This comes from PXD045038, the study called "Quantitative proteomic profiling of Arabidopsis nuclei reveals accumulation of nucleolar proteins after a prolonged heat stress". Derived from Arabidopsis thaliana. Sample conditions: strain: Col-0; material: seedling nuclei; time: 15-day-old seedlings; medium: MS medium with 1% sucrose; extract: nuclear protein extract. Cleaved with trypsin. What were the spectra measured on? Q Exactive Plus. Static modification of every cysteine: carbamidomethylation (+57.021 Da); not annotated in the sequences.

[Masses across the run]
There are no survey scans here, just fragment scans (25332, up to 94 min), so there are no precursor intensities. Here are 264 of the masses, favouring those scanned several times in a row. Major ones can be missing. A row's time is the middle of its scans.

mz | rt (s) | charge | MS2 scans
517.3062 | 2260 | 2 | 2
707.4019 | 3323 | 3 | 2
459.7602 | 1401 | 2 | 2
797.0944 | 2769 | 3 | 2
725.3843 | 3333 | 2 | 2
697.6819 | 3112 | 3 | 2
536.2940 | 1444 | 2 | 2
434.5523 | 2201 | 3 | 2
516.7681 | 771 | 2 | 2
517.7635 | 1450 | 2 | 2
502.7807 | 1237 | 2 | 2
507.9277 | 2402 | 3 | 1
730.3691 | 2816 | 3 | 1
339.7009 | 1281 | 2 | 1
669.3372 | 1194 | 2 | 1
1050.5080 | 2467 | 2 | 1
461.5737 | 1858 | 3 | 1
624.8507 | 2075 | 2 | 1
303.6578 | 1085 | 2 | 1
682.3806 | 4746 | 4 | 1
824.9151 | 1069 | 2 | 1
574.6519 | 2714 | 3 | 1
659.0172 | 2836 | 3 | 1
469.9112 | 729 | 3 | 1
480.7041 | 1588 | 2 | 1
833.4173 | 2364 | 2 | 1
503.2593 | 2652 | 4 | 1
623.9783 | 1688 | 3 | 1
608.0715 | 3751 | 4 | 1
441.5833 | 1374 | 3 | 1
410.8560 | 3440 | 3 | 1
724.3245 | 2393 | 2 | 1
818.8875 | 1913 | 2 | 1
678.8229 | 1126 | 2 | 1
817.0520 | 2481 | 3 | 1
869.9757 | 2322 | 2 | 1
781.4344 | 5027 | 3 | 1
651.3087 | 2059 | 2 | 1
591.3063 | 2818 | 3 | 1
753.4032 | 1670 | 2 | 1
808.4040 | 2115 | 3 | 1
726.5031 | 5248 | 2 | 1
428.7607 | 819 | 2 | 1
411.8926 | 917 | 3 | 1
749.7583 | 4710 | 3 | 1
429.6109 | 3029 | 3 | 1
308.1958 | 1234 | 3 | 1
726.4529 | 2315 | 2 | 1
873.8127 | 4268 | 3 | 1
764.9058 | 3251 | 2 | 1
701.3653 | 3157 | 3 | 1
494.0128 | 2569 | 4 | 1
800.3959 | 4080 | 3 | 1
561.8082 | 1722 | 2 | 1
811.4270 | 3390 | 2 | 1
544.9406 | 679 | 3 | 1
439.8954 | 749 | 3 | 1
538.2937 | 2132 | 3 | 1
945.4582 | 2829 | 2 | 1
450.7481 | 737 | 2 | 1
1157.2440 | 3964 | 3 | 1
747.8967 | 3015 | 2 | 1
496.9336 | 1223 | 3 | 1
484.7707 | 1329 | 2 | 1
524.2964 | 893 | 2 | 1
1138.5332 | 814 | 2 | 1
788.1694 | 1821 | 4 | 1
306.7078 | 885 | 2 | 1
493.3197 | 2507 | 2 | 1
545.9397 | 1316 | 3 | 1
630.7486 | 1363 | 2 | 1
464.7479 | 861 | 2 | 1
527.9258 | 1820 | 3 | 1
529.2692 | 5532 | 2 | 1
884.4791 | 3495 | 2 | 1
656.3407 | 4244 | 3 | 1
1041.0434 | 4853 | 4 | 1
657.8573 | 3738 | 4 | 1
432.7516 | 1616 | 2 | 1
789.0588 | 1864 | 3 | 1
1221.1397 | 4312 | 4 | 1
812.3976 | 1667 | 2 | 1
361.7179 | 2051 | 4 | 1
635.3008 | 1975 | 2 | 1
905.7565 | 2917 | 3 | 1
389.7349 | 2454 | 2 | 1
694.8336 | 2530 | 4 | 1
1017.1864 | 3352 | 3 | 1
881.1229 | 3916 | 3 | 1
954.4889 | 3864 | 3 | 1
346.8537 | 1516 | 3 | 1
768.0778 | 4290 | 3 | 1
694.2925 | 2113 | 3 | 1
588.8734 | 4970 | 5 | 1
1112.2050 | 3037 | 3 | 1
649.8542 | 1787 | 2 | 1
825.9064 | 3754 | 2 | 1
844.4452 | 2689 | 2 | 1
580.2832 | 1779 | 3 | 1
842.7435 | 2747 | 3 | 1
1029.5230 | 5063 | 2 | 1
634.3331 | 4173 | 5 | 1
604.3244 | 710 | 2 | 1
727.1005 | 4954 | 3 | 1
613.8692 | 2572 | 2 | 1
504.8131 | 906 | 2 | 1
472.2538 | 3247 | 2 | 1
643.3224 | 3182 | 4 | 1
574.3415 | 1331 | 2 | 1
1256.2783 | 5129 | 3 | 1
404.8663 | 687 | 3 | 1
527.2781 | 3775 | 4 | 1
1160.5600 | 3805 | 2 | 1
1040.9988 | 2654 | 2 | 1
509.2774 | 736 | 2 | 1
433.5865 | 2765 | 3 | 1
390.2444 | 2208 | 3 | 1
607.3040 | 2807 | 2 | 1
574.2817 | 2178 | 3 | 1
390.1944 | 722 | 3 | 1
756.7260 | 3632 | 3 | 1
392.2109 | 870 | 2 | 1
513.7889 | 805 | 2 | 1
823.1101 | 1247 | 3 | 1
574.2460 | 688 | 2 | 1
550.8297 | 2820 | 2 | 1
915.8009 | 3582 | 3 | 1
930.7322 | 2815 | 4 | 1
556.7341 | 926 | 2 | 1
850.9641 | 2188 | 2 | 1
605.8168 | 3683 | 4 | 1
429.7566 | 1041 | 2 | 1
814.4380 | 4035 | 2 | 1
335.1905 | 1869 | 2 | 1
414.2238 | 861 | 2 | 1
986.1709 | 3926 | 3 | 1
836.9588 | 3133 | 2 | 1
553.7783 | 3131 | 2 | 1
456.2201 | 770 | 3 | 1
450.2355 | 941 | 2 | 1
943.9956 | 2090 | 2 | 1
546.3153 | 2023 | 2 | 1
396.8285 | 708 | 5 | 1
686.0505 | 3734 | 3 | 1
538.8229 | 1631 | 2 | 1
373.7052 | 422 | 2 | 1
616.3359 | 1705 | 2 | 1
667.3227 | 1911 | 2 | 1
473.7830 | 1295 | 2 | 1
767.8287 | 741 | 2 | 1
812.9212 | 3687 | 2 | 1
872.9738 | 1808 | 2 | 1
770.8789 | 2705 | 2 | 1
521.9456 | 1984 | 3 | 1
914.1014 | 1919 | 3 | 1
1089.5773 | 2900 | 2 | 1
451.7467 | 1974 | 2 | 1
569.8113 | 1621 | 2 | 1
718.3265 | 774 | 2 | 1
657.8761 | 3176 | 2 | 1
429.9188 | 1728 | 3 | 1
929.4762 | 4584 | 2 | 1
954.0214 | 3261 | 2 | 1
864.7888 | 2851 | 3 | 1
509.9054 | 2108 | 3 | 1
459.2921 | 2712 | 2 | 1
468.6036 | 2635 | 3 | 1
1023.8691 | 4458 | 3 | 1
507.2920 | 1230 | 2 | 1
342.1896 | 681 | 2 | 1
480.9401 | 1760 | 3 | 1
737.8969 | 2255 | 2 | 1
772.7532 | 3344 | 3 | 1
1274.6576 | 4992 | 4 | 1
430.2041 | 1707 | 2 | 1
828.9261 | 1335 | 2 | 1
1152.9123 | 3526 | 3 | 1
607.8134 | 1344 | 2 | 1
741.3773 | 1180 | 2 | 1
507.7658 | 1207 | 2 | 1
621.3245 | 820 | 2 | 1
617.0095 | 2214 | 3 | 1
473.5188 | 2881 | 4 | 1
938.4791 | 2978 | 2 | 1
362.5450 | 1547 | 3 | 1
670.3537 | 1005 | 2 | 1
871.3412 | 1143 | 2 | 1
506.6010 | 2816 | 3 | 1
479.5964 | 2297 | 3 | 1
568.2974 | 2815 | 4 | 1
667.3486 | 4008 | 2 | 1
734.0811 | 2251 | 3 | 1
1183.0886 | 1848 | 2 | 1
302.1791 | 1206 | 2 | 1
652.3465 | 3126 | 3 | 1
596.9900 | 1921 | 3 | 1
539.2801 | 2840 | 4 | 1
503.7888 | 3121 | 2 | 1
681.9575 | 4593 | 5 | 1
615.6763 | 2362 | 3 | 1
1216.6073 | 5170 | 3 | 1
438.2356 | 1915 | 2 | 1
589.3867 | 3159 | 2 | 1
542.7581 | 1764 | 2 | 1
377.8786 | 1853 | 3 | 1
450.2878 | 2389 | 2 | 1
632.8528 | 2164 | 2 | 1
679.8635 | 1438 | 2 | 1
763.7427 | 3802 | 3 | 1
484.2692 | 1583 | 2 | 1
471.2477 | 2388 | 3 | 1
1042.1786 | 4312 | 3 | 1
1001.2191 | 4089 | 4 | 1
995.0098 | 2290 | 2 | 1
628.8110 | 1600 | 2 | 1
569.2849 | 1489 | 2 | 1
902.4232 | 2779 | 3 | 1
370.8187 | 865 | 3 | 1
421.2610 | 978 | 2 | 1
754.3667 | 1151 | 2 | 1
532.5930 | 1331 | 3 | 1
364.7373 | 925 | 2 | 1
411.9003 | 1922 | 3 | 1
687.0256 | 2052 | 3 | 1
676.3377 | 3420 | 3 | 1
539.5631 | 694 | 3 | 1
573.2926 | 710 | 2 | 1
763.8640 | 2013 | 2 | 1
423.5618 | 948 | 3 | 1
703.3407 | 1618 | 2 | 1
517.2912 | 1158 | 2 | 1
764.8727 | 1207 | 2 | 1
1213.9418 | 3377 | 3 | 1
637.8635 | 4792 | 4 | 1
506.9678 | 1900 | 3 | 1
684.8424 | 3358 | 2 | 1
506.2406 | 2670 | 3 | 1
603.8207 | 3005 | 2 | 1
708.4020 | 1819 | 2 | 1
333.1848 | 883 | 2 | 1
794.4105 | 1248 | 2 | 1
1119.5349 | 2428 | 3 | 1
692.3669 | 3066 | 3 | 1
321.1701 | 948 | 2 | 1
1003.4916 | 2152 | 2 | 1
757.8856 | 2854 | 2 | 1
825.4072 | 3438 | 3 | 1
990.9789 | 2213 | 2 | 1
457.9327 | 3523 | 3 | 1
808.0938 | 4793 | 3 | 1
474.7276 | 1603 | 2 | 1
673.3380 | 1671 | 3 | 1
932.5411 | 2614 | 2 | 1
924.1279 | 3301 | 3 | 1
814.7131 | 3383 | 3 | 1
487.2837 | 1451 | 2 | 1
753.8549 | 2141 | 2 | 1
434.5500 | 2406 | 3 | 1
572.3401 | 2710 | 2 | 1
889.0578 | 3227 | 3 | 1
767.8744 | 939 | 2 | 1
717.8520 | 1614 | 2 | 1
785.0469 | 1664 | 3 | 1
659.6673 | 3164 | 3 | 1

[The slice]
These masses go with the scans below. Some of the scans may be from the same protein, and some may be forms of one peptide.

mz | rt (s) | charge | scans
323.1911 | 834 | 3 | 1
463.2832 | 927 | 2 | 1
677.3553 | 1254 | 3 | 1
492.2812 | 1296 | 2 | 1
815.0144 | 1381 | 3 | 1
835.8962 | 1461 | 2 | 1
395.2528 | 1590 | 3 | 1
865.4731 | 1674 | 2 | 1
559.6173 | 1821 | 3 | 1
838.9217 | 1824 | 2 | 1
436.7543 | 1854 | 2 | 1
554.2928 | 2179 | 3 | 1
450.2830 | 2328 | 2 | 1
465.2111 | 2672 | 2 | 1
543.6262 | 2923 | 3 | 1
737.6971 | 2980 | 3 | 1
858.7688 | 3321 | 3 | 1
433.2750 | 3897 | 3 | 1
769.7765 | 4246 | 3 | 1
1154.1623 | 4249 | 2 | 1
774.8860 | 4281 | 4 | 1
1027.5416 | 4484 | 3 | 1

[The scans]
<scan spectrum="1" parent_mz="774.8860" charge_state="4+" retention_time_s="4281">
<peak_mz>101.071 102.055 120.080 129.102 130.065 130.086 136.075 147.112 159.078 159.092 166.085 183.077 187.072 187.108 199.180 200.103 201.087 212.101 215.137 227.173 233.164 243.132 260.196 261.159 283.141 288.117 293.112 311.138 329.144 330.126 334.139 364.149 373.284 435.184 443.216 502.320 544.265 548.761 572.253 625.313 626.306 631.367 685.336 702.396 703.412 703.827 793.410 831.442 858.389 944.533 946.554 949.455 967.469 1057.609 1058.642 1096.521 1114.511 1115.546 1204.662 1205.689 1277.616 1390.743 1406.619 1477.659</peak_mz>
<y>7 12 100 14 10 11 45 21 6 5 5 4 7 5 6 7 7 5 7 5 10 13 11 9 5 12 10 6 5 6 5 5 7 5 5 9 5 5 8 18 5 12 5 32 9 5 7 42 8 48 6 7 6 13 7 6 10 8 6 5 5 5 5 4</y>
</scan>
Putative IDs:
  VM[+15.9949]IHQPASSFYEAQTGEFILEAEELLK 0.99
What each peak is:
y1	147.11
y2	260.20
y3	373.28
y4	502.32
y5	631.37
y6	702.40
y7	831.44
y8	944.53
y9	1057.61
y10	1204.66
y12	1390.74
b5	625.31
b7	793.41
b9	967.47
b11	1277.62
b12	1406.62
b12^2	703.83
b13	1477.66
y1-18	129.10
y1-17	130.09
b9-18	949.46
b10-18	1096.52
b10-18^2	548.76
int(AS)	159.08
int(EA-18)	183.08
int(GE)	187.07
int(IL-28)	199.18
int(AQ)	200.10
int(EA)	201.09
int(LE-28)	215.14
int(IL)	227.17
int(FI-28)	233.16
int(LE)	243.13
int(FI)	261.16
int(TGE)	288.12
int(YE)	293.11
int(FY)	311.14
int(EAQ)	329.14
int(EAE)	330.13
int(GEF)	334.14
int(YEA)	364.15
int(TGEF)	435.18
immonium Q	101.07
immonium E	102.06
immonium F	120.08
immonium Y	136.08

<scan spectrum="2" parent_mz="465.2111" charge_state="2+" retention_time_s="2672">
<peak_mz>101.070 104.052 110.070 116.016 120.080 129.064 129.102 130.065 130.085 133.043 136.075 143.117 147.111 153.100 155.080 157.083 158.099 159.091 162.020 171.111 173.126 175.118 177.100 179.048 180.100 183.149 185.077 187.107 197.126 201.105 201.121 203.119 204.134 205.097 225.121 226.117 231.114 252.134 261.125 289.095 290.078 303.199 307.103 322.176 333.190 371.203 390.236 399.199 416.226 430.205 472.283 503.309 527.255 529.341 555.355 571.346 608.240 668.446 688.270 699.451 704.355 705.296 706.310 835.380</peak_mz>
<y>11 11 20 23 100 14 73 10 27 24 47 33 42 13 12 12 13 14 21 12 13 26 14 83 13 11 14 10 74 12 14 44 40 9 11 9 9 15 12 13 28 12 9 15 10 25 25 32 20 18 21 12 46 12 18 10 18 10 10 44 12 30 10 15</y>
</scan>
Putative IDs:
  [-17.0265]-QLPPGFQC 0.98
What each peak is:
y1	179.05
y2	307.10
y5	608.24
y6	705.30
b2	225.12
b3	322.18
y2-18	289.10
y2-17	290.08
y6-17	688.27
a2	197.13
int(PPG)	252.13
int(PPGF)	399.20
int(PGFQ)	430.21
int(PPGFQ)	527.26
immonium Q	101.07
immonium F	120.08
immonium C(cam)	133.04

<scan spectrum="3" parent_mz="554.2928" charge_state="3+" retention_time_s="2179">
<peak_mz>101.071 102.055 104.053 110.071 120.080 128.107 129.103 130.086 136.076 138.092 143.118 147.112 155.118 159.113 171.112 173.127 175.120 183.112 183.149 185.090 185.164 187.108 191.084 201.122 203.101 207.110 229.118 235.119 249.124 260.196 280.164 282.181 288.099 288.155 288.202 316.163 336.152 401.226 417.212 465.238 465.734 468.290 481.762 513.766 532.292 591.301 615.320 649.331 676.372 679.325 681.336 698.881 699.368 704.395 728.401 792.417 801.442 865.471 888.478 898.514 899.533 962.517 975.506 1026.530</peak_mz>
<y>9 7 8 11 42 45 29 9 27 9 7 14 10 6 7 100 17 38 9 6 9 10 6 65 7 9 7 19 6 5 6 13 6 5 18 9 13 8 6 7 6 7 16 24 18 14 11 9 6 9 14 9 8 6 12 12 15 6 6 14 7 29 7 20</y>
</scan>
Putative IDs:
  VTVSFTPHLM[+15.9949]PM[+15.9949]IR 0.99
What each peak is:
y1	175.12
y2	288.20
y4	532.29
y5	679.33
y6	792.42
y7^2	465.24
y8	1026.53
y8^2	513.77
y11^2	681.34
b2	201.12
y4-64	468.29
y7-64	865.47
y8-64^2	481.76
b2-18	183.11
b3-18	282.18
a2	173.13
int(VS-28)	159.11
int(VS)	187.11
int(PH)	235.12
int(FT)	249.12
int(TVS)	288.16
immonium M	104.05
immonium H	110.07
immonium F	120.08

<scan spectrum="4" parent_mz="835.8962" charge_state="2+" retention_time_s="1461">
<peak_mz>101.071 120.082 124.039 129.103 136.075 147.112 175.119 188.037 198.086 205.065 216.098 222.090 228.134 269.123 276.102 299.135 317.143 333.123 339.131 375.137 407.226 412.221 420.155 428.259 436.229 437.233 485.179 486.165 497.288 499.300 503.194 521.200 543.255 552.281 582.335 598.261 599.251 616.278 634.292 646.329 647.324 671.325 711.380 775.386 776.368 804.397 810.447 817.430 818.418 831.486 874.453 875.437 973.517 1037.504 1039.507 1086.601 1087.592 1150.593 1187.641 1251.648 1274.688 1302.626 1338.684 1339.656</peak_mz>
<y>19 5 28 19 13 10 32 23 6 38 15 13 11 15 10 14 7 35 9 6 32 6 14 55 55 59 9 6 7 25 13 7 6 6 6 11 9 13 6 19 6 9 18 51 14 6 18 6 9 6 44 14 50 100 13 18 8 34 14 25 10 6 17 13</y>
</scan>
Putative IDs:
  GM[+15.9949]QSTIYVEM[+15.9949]APGVR 0.99
What each peak is:
y1	175.12
y4	428.26
y5	499.30
y6	646.33
y7	775.39
y8	874.45
y9	1037.50
y10	1150.59
y11	1251.65
y12	1338.68
b2	205.07
b3	333.12
b4	420.16
b5	521.20
b6	634.29
y6-64	582.34
y7-64	711.38
y8-64	810.45
y9-64	973.52
y10-64	1086.60
y11-64	1187.64
b3-64	269.12
b5-18	503.19
b6-18	616.28
int(QS-18)	198.09
int(QS)	216.10
int(M[+15.9949]Q)	276.10
immonium Q	101.07
immonium Y	136.08

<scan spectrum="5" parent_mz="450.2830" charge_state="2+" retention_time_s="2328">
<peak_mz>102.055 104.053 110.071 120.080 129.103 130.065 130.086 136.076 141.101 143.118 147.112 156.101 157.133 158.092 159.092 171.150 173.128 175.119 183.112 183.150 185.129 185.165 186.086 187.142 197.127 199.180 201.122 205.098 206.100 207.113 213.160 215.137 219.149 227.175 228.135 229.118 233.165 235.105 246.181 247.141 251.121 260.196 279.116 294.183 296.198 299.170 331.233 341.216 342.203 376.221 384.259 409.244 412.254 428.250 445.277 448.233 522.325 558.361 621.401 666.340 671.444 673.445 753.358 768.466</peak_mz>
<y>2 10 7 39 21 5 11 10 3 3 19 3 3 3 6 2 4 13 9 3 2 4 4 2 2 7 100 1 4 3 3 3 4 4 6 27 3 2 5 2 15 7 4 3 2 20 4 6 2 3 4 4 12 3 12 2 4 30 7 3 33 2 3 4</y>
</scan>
Putative IDs:
  DLILNAIK 0.99
What each peak is:
y1	147.11
y2	260.20
y3	331.23
y4	445.28
y5	558.36
y6	671.44
b2	229.12
b3	342.20
y1-18	129.10
y1-17	130.09
y4-17	428.25
y7-17^2	384.26
a2	201.12
int(AI-28)	157.13
int(NA-28)	158.09
int(AI)	185.13
int(NA)	186.09
int(LI-28)	199.18
int(LI)	227.18
int(LN)	228.14
int(LNA)	299.17
int(ILN)	341.22
int(ILNA)	412.25

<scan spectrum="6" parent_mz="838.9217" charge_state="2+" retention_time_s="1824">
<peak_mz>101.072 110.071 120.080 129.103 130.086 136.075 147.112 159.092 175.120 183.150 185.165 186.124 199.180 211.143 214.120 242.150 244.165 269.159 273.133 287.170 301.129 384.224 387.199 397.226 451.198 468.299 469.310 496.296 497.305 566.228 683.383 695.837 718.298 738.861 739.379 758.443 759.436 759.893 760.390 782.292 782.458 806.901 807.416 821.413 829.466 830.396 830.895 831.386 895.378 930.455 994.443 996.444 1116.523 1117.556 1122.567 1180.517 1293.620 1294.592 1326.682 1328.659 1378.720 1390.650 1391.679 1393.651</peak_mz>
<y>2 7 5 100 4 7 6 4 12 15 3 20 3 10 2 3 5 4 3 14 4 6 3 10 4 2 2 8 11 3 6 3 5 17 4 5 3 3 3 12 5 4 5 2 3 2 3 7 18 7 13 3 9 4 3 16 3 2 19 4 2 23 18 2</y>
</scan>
Putative IDs:
  TGKPIWVISEDM[+15.9949]ER 0.99
What each peak is:
y1	175.12
y3	451.20
y4	566.23
y6	782.29
y7	895.38
y8	994.44
y9	1180.52
y10	1293.62
y11	1390.65
y11^2	695.84
y12^2	759.89
b3	287.17
b4	384.22
b5	497.31
b6	683.38
b7	782.46
y3-64	387.20
y6-64	718.30
y7-64	831.39
y8-64	930.46
y9-64	1116.52
b3-18	269.16
a5	469.31
parent-17^2	830.40
immonium W	159.09
y12^2 isotope	760.39
parent-17^2 isotope	830.90

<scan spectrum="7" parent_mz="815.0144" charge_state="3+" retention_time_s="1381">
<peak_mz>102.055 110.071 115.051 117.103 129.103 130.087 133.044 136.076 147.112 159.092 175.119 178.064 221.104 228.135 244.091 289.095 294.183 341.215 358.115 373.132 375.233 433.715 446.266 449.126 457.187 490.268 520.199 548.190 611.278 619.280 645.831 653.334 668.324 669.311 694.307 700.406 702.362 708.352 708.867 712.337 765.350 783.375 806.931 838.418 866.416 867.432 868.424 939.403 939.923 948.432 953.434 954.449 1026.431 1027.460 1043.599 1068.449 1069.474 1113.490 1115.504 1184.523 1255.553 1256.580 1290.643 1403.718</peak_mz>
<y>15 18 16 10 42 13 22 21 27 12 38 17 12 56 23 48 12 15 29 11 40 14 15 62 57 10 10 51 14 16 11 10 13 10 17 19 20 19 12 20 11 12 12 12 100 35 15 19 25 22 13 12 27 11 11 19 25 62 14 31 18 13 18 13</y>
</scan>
Putative IDs:
  CQCVPPGTSGNTASCPCYASIR 0.90
What each peak is:
y1	175.12
y3	375.23
y4	446.27
y7	866.42
y7^2	433.72
y8	1026.43
y9	1113.49
y10	1184.52
y18^2	948.43
b2	289.10
b3	449.13
b4	548.19
y18-18^2	939.40
y18-17^2	939.92
y20-17^2	1069.47
a1	133.04
a4	520.20
int(VPP)	294.18
immonium Y	136.08

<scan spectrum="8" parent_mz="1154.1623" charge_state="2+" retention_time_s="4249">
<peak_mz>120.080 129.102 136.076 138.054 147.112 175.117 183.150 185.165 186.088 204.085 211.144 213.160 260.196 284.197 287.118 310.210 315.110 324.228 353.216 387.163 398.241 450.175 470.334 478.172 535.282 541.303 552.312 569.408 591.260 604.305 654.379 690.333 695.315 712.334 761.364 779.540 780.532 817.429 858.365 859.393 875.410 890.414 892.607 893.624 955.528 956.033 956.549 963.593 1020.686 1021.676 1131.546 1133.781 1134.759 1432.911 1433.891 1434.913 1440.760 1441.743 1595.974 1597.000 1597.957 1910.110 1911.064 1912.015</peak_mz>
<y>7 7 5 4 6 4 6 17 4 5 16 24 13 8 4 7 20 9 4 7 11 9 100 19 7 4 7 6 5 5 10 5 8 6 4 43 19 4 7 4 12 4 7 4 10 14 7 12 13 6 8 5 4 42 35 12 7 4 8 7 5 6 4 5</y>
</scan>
Putative IDs:
  LVANPGCYPTTIQLPLVPLLK 0.99
What each peak is:
y1	147.11
y2	260.20
y4	470.33
y5	569.41
y7	779.54
y8	892.61
y9	1020.69
y10	1133.78
y13	1432.91
y14	1595.97
y17	1910.11
y17^2	955.53
b2	213.16
b3	284.20
b4	398.24
b6	552.31
b7	712.33
b8	875.41
y1-18	129.10
b6-17	535.28
b7-17	695.32
b8-17	858.37
a2	185.17
int(LP-28)	183.15
int(AN)	186.09
int(LP)	211.14
int(PLV)	310.21
int(LPL)	324.23
int(PTTIQ)	541.30
int(PTTIQL)	654.38
immonium Y	136.08
y17^2 isotope	956.03

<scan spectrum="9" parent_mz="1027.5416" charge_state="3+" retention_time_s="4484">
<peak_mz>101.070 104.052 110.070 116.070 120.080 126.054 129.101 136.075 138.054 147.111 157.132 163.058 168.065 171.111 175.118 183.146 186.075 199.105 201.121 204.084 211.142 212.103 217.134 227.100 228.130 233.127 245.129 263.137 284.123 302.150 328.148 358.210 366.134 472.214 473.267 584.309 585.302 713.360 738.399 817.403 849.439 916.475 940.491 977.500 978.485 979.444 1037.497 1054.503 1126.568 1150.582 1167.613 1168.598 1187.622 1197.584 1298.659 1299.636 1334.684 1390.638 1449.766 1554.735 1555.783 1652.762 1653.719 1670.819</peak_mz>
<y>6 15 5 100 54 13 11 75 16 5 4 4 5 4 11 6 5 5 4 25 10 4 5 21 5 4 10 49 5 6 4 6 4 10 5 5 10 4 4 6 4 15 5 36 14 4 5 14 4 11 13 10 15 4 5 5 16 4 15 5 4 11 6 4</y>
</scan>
Putative IDs:
  GASGQALQNLNIMLGYPETTGLLHQPLFP 0.90
What each peak is:
y1	116.07
y2	263.14
y4	473.27
y6	738.40
y13	1449.77
b6	472.21
b7	585.30
b8	713.36
b10	940.49
b12	1167.61
b13	1298.66
y2-18	245.13
y3-18	358.21
y5-17	584.31
y12-18	1334.68
b11-17	1037.50
b12-17	1150.58
a2	101.07
int(PL)	211.14
int(PET)	328.15
immonium M	104.05
immonium H	110.07
immonium F	120.08
immonium Y	136.08

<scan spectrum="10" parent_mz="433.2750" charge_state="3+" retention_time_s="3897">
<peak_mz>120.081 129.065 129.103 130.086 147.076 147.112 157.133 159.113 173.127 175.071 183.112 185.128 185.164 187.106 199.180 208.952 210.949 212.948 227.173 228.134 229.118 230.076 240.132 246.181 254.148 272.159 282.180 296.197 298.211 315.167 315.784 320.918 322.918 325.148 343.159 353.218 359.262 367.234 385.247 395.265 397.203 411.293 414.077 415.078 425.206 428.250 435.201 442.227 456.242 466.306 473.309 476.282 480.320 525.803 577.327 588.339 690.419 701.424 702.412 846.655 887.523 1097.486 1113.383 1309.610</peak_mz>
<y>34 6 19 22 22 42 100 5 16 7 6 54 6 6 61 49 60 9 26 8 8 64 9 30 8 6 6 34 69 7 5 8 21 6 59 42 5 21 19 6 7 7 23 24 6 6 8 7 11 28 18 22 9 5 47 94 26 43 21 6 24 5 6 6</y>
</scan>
Putative IDs:
  AIIISVIDNLVK 0.99
What each peak is:
y1	147.11
y2	246.18
y3	359.26
y4	473.31
y5	588.34
y6	701.42
y8	887.52
b2	185.13
b3	298.21
b4	411.29
y1-18	129.10
y1-17	130.09
b5-18	480.32
a2	157.13
int(IDN)	343.16
int(VIDN)	442.23
int(IDNL)	456.24

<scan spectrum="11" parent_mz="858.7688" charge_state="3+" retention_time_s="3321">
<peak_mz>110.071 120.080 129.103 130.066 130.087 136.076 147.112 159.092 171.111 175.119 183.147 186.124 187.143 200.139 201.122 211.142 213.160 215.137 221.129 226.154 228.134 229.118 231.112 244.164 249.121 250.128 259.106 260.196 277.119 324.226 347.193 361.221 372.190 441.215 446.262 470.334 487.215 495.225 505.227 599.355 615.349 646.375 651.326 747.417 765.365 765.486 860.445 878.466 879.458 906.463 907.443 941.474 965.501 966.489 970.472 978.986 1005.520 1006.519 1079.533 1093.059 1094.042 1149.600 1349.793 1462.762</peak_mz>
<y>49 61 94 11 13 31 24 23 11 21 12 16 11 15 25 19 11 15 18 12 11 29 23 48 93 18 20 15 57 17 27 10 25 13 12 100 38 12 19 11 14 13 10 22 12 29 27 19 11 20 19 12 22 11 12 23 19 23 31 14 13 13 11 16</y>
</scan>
Putative IDs:
  EFLDISGNHVGVNINSMTSLVAEK 0.99
What each peak is:
y1	147.11
y3	347.19
y4	446.26
y6	646.38
y7	747.42
y8	878.47
y9	965.50
y10	1079.53
y14	1462.76
y19^2	978.99
y21^2	1093.06
y22^2	1149.60
b2	277.12
b4	505.23
y1-18	129.10
y1-17	130.09
y2-17^2	130.07
y8-18	860.45
y19-17^2	970.47
b2-18	259.11
b3-18	372.19
b4-18	487.22
a2	249.12
int(VA)	171.11
int(NI-28)	200.14
int(IS)	201.12
int(LV)	213.16
int(NI)	228.13
int(LD)	229.12
immonium H	110.07
immonium F	120.08

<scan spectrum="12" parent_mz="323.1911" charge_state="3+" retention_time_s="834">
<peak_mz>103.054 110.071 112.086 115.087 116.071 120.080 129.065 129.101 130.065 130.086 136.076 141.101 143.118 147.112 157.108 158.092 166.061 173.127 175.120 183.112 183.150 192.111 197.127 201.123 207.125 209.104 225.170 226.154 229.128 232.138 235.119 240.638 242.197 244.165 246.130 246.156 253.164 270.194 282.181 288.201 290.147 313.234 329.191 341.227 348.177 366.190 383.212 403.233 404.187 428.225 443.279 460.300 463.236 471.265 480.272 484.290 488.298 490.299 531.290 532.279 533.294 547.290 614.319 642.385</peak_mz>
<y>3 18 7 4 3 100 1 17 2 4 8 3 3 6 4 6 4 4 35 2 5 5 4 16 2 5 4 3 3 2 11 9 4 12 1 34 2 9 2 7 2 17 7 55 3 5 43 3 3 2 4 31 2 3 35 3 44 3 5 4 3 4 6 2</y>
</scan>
Putative IDs:
  RIAFPHAR 0.99
What each peak is:
y1	175.12
y2	246.16
y3	383.21
y3^2	192.11
y4	480.27
y4^2	240.64
b2	270.19
b3	341.23
b4	488.30
y1-18	157.11
y1-17	158.09
y2-17	229.13
y3-17	366.19
y4-17	463.24
b2-17	253.16
b4-17	471.27
a2	242.20
a3	313.23
a4	460.30
int(PH-28)	207.13
int(HA)	209.10
int(PH)	235.12
immonium H	110.07
immonium R-17	112.09
immonium F	120.08

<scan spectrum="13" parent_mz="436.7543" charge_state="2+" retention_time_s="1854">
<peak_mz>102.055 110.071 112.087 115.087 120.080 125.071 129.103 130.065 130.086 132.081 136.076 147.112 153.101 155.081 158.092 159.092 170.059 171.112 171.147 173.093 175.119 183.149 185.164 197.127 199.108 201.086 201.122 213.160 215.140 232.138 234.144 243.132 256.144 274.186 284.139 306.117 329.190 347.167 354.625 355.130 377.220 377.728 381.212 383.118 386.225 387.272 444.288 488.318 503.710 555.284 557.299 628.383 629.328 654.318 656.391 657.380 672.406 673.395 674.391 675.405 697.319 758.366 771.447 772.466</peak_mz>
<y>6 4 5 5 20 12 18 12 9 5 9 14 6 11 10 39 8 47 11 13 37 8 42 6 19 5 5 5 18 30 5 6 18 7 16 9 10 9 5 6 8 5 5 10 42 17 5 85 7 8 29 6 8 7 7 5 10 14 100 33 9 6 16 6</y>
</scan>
Putative IDs:
  TPWTLVR 0.99
What each peak is:
y1	175.12
y2	274.19
y3	387.27
y4	488.32
y5	674.39
y6	771.45
y6^2	386.23
b2	199.11
y1-17	158.09
y5-18	656.39
y5-17	657.38
y5-17^2	329.19
y6-18^2	377.22
a2	171.11
int(LV-28)	185.16
int(TL-18)	197.13
int(LV)	213.16
int(TL)	215.14
int(PW-28)	256.14
int(PW)	284.14
immonium R-17	112.09
immonium W	159.09

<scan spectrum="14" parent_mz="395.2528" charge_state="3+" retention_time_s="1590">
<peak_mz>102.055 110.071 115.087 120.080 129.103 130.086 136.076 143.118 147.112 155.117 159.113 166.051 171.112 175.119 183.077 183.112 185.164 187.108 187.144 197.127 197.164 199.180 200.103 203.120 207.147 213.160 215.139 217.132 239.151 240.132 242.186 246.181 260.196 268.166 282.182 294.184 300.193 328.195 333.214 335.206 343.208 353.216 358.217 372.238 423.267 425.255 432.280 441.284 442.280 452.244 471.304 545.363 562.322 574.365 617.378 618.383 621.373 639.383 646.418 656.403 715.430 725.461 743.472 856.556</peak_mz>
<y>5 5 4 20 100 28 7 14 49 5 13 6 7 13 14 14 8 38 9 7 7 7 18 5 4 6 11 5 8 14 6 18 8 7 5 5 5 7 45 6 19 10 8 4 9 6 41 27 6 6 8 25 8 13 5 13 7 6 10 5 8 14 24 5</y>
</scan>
Putative IDs:
  AQKLPTLVSVK 0.99
What each peak is:
y1	147.11
y2	246.18
y3	333.21
y4	432.28
y5	545.36
y6	646.42
y7	743.47
y7^2	372.24
y8	856.56
b2	200.10
b3	328.20
b4	441.28
b6	639.38
y1-18	129.10
y1-17	130.09
y7-18	725.46
b2-17	183.08
b4-18	423.27
b6-18	621.37
int(VS-28)	159.11
int(LV-28)	185.16
int(VS)	187.11
int(TL-28)	187.14
int(TL-18)	197.13
int(LV)	213.16
int(TL)	215.14
int(KL)	242.19
int(LVS-18)	282.18
int(LVS)	300.19

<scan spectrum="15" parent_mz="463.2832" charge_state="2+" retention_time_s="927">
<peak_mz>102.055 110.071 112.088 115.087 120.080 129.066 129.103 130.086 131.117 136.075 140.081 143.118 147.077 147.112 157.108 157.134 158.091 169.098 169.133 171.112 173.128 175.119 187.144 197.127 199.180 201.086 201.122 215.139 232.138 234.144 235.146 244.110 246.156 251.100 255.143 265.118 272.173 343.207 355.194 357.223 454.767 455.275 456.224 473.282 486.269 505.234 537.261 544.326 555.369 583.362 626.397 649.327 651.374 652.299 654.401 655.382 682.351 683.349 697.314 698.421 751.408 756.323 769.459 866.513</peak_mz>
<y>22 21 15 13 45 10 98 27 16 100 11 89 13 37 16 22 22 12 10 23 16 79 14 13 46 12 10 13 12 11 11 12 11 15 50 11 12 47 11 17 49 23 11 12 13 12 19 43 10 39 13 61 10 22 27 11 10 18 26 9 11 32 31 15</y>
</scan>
Putative IDs:
  RALIEAPR 0.99
What each peak is:
y1	175.12
y2	272.17
y3	343.21
y6	698.42
y7	769.46
b5	583.36
b6	654.40
y1-18	157.11
y1-17	158.09
y2-17	255.14
a6	626.40
parent-17^2	454.77
immonium E	102.06
immonium R-17	112.09

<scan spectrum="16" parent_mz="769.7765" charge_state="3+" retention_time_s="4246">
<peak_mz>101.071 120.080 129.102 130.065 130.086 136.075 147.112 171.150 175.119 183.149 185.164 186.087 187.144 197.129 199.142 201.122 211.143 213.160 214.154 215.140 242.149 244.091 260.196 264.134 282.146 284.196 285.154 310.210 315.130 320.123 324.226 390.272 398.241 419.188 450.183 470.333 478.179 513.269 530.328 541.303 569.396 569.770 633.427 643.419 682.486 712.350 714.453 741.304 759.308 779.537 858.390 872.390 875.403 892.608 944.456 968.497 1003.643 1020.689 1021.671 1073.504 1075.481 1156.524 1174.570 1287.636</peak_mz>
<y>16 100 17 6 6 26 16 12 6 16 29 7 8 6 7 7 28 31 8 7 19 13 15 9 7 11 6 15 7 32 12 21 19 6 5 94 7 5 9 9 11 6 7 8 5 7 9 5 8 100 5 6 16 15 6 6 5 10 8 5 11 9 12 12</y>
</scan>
Same neutral mass as scan 8, in a different charge state and at about the same time. Recurring here: scan 8's b8, y1, y2, y4, y5, y7, y8 and y9.
Putative IDs:
  LVANPGCYPTTIQLPLVPLLK 0.99
What each peak is:
y1	147.11
y2	260.20
y3^2	187.14
y4	470.33
y5	569.40
y6	682.49
y7	779.54
y7^2	390.27
y8	892.61
y9	1020.69
b2	213.16
b3	284.20
b4	398.24
b7	712.35
b8	875.40
b10	1073.50
b11	1174.57
b12	1287.64
y1-18	129.10
y1-17	130.09
y9-17	1003.64
b8-17	858.39
b11-18	1156.52
a2	185.16
int(LP-28)	183.15
int(AN)	186.09
int(VP)	197.13
int(LP)	211.14
int(IQ-28)	214.15
int(TI)	215.14
int(IQ)	242.15
int(VAN)	285.15
int(PLV)	310.21
int(LPL)	324.23
immonium Q	101.07
immonium Y	136.08

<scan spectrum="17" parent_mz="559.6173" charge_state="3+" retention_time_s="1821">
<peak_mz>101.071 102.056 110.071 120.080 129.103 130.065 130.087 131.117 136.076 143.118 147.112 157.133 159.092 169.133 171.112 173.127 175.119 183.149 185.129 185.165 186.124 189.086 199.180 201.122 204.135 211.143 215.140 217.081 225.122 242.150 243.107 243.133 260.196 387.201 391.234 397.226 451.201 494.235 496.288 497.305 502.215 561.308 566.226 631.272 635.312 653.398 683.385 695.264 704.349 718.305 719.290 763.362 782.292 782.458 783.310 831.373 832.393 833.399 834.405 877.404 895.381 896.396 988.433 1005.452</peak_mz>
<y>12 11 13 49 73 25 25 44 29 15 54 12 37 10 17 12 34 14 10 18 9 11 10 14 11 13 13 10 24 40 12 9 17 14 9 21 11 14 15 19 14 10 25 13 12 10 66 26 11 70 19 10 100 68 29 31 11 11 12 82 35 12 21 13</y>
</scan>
Same neutral mass as scan 6, at another charge and at about the same time. Shared peaks include scan 6's b5, b6, b7, y1, y3, y4, y6 and y7.
Putative IDs:
  TGKPIWVISEDM[+15.9949]ER 0.99
What each peak is:
y1	175.12
y3	451.20
y4	566.23
y5	695.26
y6	782.29
y7	895.38
b5	497.31
b6	683.39
b7	782.46
y3-64	387.20
int(PIWV)	496.29
immonium E	102.06
immonium W	159.09

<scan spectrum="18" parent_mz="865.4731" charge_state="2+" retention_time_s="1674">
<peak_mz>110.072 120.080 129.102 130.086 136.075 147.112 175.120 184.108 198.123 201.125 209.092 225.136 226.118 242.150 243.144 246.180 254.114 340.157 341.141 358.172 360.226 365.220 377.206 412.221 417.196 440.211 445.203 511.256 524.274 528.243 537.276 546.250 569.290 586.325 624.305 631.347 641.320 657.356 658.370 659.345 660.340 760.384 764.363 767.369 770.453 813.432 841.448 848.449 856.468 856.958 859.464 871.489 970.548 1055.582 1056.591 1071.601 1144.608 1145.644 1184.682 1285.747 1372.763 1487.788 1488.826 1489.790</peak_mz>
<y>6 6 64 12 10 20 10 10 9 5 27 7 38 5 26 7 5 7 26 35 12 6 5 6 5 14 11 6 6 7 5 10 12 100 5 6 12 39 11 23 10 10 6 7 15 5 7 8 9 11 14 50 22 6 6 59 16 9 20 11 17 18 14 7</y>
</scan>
Putative IDs:
  NKDSTITVTLAPENVK 0.99
What each peak is:
y1	147.11
y2	246.18
y3	360.23
y5	586.33
y6	657.36
y7	770.45
y8	871.49
y9	970.55
y10	1071.60
y11	1184.68
y12	1285.75
y13	1372.76
y14	1487.79
b2	243.14
b3	358.17
b4	445.20
b5	546.25
b6	659.35
b7	760.38
b8	859.46
b11	1144.61
y1-18	129.10
y1-17	130.09
y5-17	569.29
b2-18	225.14
b2-17	226.12
b3-18	340.16
b3-17	341.14
b5-18	528.24
b6-18	641.32
b8-18	841.45
b10-18	1055.58
parent-18^2	856.47
parent-17^2	856.96
int(TV)	201.13
int(DSTI)	417.20
int(PENV)	440.21
b10-18 isotope	1056.59

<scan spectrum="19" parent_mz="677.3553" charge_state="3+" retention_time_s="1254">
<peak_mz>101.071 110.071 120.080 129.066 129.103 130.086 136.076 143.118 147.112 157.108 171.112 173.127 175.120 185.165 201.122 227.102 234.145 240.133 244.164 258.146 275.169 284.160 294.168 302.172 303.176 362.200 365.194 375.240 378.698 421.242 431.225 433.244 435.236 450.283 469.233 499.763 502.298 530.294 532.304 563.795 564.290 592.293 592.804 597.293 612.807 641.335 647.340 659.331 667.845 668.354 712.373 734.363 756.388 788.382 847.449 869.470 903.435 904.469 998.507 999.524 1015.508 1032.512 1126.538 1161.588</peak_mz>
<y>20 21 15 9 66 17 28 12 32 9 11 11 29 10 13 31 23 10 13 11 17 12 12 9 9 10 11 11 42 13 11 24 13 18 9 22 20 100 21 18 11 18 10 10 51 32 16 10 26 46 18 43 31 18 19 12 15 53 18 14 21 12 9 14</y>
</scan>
Putative IDs:
  HRHVPEIEQGLSDVAQSK 0.99
What each peak is:
y1	147.11
y2	234.15
y3	362.20
y4	433.24
y5	532.30
y6	647.34
y7	734.36
y8	847.45
y9	904.47
y10	1032.51
y11	1161.59
b2	294.17
b3	431.23
b4	530.29
b6	756.39
b6^2	378.70
b7	869.47
b7^2	435.24
b8	998.51
b8^2	499.76
b9^2	563.80
b10^2	592.29
y1-18	129.10
y1-17	130.09
y5-17^2	258.15
y10-17	1015.51
a4	502.30
int(GL-28)	143.12
int(GL)	171.11
int(LS-28)	173.13
int(LS)	201.12
int(PE)	227.10
immonium Q	101.07
immonium H	110.07

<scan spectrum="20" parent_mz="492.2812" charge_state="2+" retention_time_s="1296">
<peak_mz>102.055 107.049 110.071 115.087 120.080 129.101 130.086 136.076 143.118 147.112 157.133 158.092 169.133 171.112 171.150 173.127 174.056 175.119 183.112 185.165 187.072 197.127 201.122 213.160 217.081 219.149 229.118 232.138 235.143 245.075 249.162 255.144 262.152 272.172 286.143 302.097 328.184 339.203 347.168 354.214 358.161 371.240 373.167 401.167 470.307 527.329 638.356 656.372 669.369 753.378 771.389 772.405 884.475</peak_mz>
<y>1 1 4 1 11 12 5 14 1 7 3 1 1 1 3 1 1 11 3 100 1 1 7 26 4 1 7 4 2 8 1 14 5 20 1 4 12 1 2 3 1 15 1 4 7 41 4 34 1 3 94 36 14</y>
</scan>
Putative IDs:
  VLDEGVVPR 0.99
What each peak is:
y1	175.12
y2	272.17
y3	371.24
y4	470.31
y5	527.33
y6	656.37
y7	771.39
y8	884.48
b2	213.16
b3	328.18
y1-17	158.09
y2-17	255.14
y3-17	354.21
y6-18	638.36
y7-18	753.38
a2	185.17
int(VP-28)	169.13
int(EG)	187.07
int(VP)	197.13
int(LD-28)	201.12
int(DE-28)	217.08
int(LD)	229.12
int(DE)	245.08
int(DEG)	302.10
int(LDE)	358.16
int(DEGV)	401.17
immonium E	102.06

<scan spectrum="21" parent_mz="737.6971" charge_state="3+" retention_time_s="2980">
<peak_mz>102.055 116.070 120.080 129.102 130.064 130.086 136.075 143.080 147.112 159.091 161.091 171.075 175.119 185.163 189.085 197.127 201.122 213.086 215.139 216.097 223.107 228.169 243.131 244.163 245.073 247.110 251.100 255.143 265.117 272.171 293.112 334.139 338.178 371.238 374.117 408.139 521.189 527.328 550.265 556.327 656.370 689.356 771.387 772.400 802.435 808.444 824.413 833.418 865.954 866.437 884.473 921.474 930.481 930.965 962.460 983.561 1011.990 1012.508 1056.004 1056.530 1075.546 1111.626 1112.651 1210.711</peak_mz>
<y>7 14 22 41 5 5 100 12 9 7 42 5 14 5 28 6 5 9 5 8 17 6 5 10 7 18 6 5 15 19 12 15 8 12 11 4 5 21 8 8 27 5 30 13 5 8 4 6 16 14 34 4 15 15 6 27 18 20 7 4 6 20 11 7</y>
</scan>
Relative to scan 20, the neutral mass is about 1227.52 Da heavier. The peaks in common include scan 20's y1, y2, y3, y5, y6, y7 and y8.
Putative IDs:
  TSYEDEEFVKVLDEGVVPR 0.99
What each peak is:
y1	175.12
y2	272.17
y3	371.24
y5	527.33
y6	656.37
y7	771.39
y8	884.47
y9	983.56
y10	1111.63
y10^2	556.33
y11	1210.71
y14^2	808.44
y15^2	865.95
y16^2	930.48
y17^2	1011.99
b2	189.09
y2-17	255.14
y16-18^2	921.47
b2-18	171.08
b3-18	334.14
a2	161.09
int(VP)	197.13
int(SY-28)	223.11
int(VK)	228.17
int(SY)	251.10
int(YE-28)	265.12
int(YE)	293.11
int(EDE)	374.12
int(YED)	408.14
int(DEEF)	521.19
immonium E	102.06
immonium F	120.08
immonium Y	136.08

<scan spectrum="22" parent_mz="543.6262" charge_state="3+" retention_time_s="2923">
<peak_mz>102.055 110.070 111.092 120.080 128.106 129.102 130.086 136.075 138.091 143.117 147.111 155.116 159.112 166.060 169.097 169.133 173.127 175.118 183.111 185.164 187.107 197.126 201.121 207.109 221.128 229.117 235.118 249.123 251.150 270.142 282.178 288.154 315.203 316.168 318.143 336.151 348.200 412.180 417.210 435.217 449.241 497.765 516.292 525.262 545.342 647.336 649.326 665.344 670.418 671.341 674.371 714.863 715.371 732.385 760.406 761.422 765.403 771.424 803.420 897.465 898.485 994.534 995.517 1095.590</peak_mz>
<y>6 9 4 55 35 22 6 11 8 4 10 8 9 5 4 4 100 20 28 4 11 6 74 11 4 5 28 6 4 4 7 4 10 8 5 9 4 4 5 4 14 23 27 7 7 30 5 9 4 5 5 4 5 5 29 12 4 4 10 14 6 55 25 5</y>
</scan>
Against scan 3, the neutral mass is about 32.00 Da lighter. Shared peaks include that scan's b2 and y1. Moved by the same mass, divided by the ion's charge: scan 3's y5 to 647.34, y6 to 760.41, y7^2 to 449.24, y8 to 994.53, y8^2 to 497.77.
Putative IDs:
  VTVSFTPHLMPMIR 0.99
What each peak is:
y1	175.12
y4	516.29
y5	647.34
y6	760.41
y7	897.47
y7^2	449.24
y8	994.53
y8^2	497.77
y9	1095.59
y11^2	665.34
y13^2	765.40
b2	201.12
b7	732.39
b12^2	671.34
b2-18	183.11
b3-18	282.18
a2	173.13
int(VS-28)	159.11
int(VS-18)	169.10
int(VS)	187.11
int(FT-28)	221.13
int(PH)	235.12
int(FT)	249.12
int(HL)	251.15
int(TVS-18)	270.14
int(TVS)	288.15
int(PHL)	348.20
immonium H	110.07
immonium F	120.08

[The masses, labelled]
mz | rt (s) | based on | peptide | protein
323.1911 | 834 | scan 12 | RIAFPHAR | clpP1
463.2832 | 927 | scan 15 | RALIEAPR | At3g16530
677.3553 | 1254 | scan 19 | HRHVPEIEQGLSDVAQSK | At2g19940
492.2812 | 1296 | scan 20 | VLDEGVVPR | At2g19940
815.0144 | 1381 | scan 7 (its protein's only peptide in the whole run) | CQCVPPGTSGNTASCPCYASIR | GASA9 (rests on one peptide)
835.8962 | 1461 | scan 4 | GM[+15.9949]QSTIYVEM[+15.9949]APGVR | At2g19940
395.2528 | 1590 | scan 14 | AQKLPTLVSVK | At2g19940
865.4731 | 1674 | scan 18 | NKDSTITVTLAPENVK | At3g16530
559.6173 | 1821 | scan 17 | TGKPIWVISEDM[+15.9949]ER | clpP1
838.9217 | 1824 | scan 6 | TGKPIWVISEDM[+15.9949]ER | clpP1
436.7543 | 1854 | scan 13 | TPWTLVR | PMP22
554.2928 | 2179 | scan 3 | VTVSFTPHLM[+15.9949]PM[+15.9949]IR | At2g19940
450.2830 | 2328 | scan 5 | DLILNAIK | Putative NADPH dependent mannose 6-phosphate reductase (Q8LBG6)
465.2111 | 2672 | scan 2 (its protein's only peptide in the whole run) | [-17.0265]-QLPPGFQC | hypothetical protein (A0A178W1A4) (rests on one peptide)
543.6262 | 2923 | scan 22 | VTVSFTPHLMPMIR | At2g19940
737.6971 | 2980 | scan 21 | TSYEDEEFVKVLDEGVVPR | At2g19940
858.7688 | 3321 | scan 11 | EFLDISGNHVGVNINSMTSLVAEK | At3g16530
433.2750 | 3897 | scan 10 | AIIISVIDNLVK | At2g19940
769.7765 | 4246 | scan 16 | LVANPGCYPTTIQLPLVPLLK | At2g19940
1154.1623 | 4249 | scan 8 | LVANPGCYPTTIQLPLVPLLK | At2g19940
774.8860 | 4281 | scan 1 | VM[+15.9949]IHQPASSFYEAQTGEFILEAEELLK | clpP1
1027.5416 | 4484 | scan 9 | GASGQALQNLNIMLGYPETTGLLHQPLFP | At2g19940

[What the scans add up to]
- Scans 1, 6, 12 and 17: 3 peptides of Chloroplastic ATP-dependent Clp protease proteolytic subunit 1 (clpP1, P56772). These scans cover residues 115-149 and 162-175 of its 196 residues.
- Scans 3, 4, 8, 9, 10, 14, 16, 19, 20, 21 and 22: 9 peptides of Probable N-acetyl-gamma-glutamyl-phosphate reductase, chloroplastic (At2g19940, Q93Z70). These scans cover residues 108-118, 199-219, 264-310, 320-338 and 361-401 of its 401 residues.
- Scans 11, 15 and 18: 3 peptides of Lectin-like protein At3g16530 (At3g16530, Q9LK72). These scans cover residues 152-175, 211-226 and 230-237 of its 276 residues.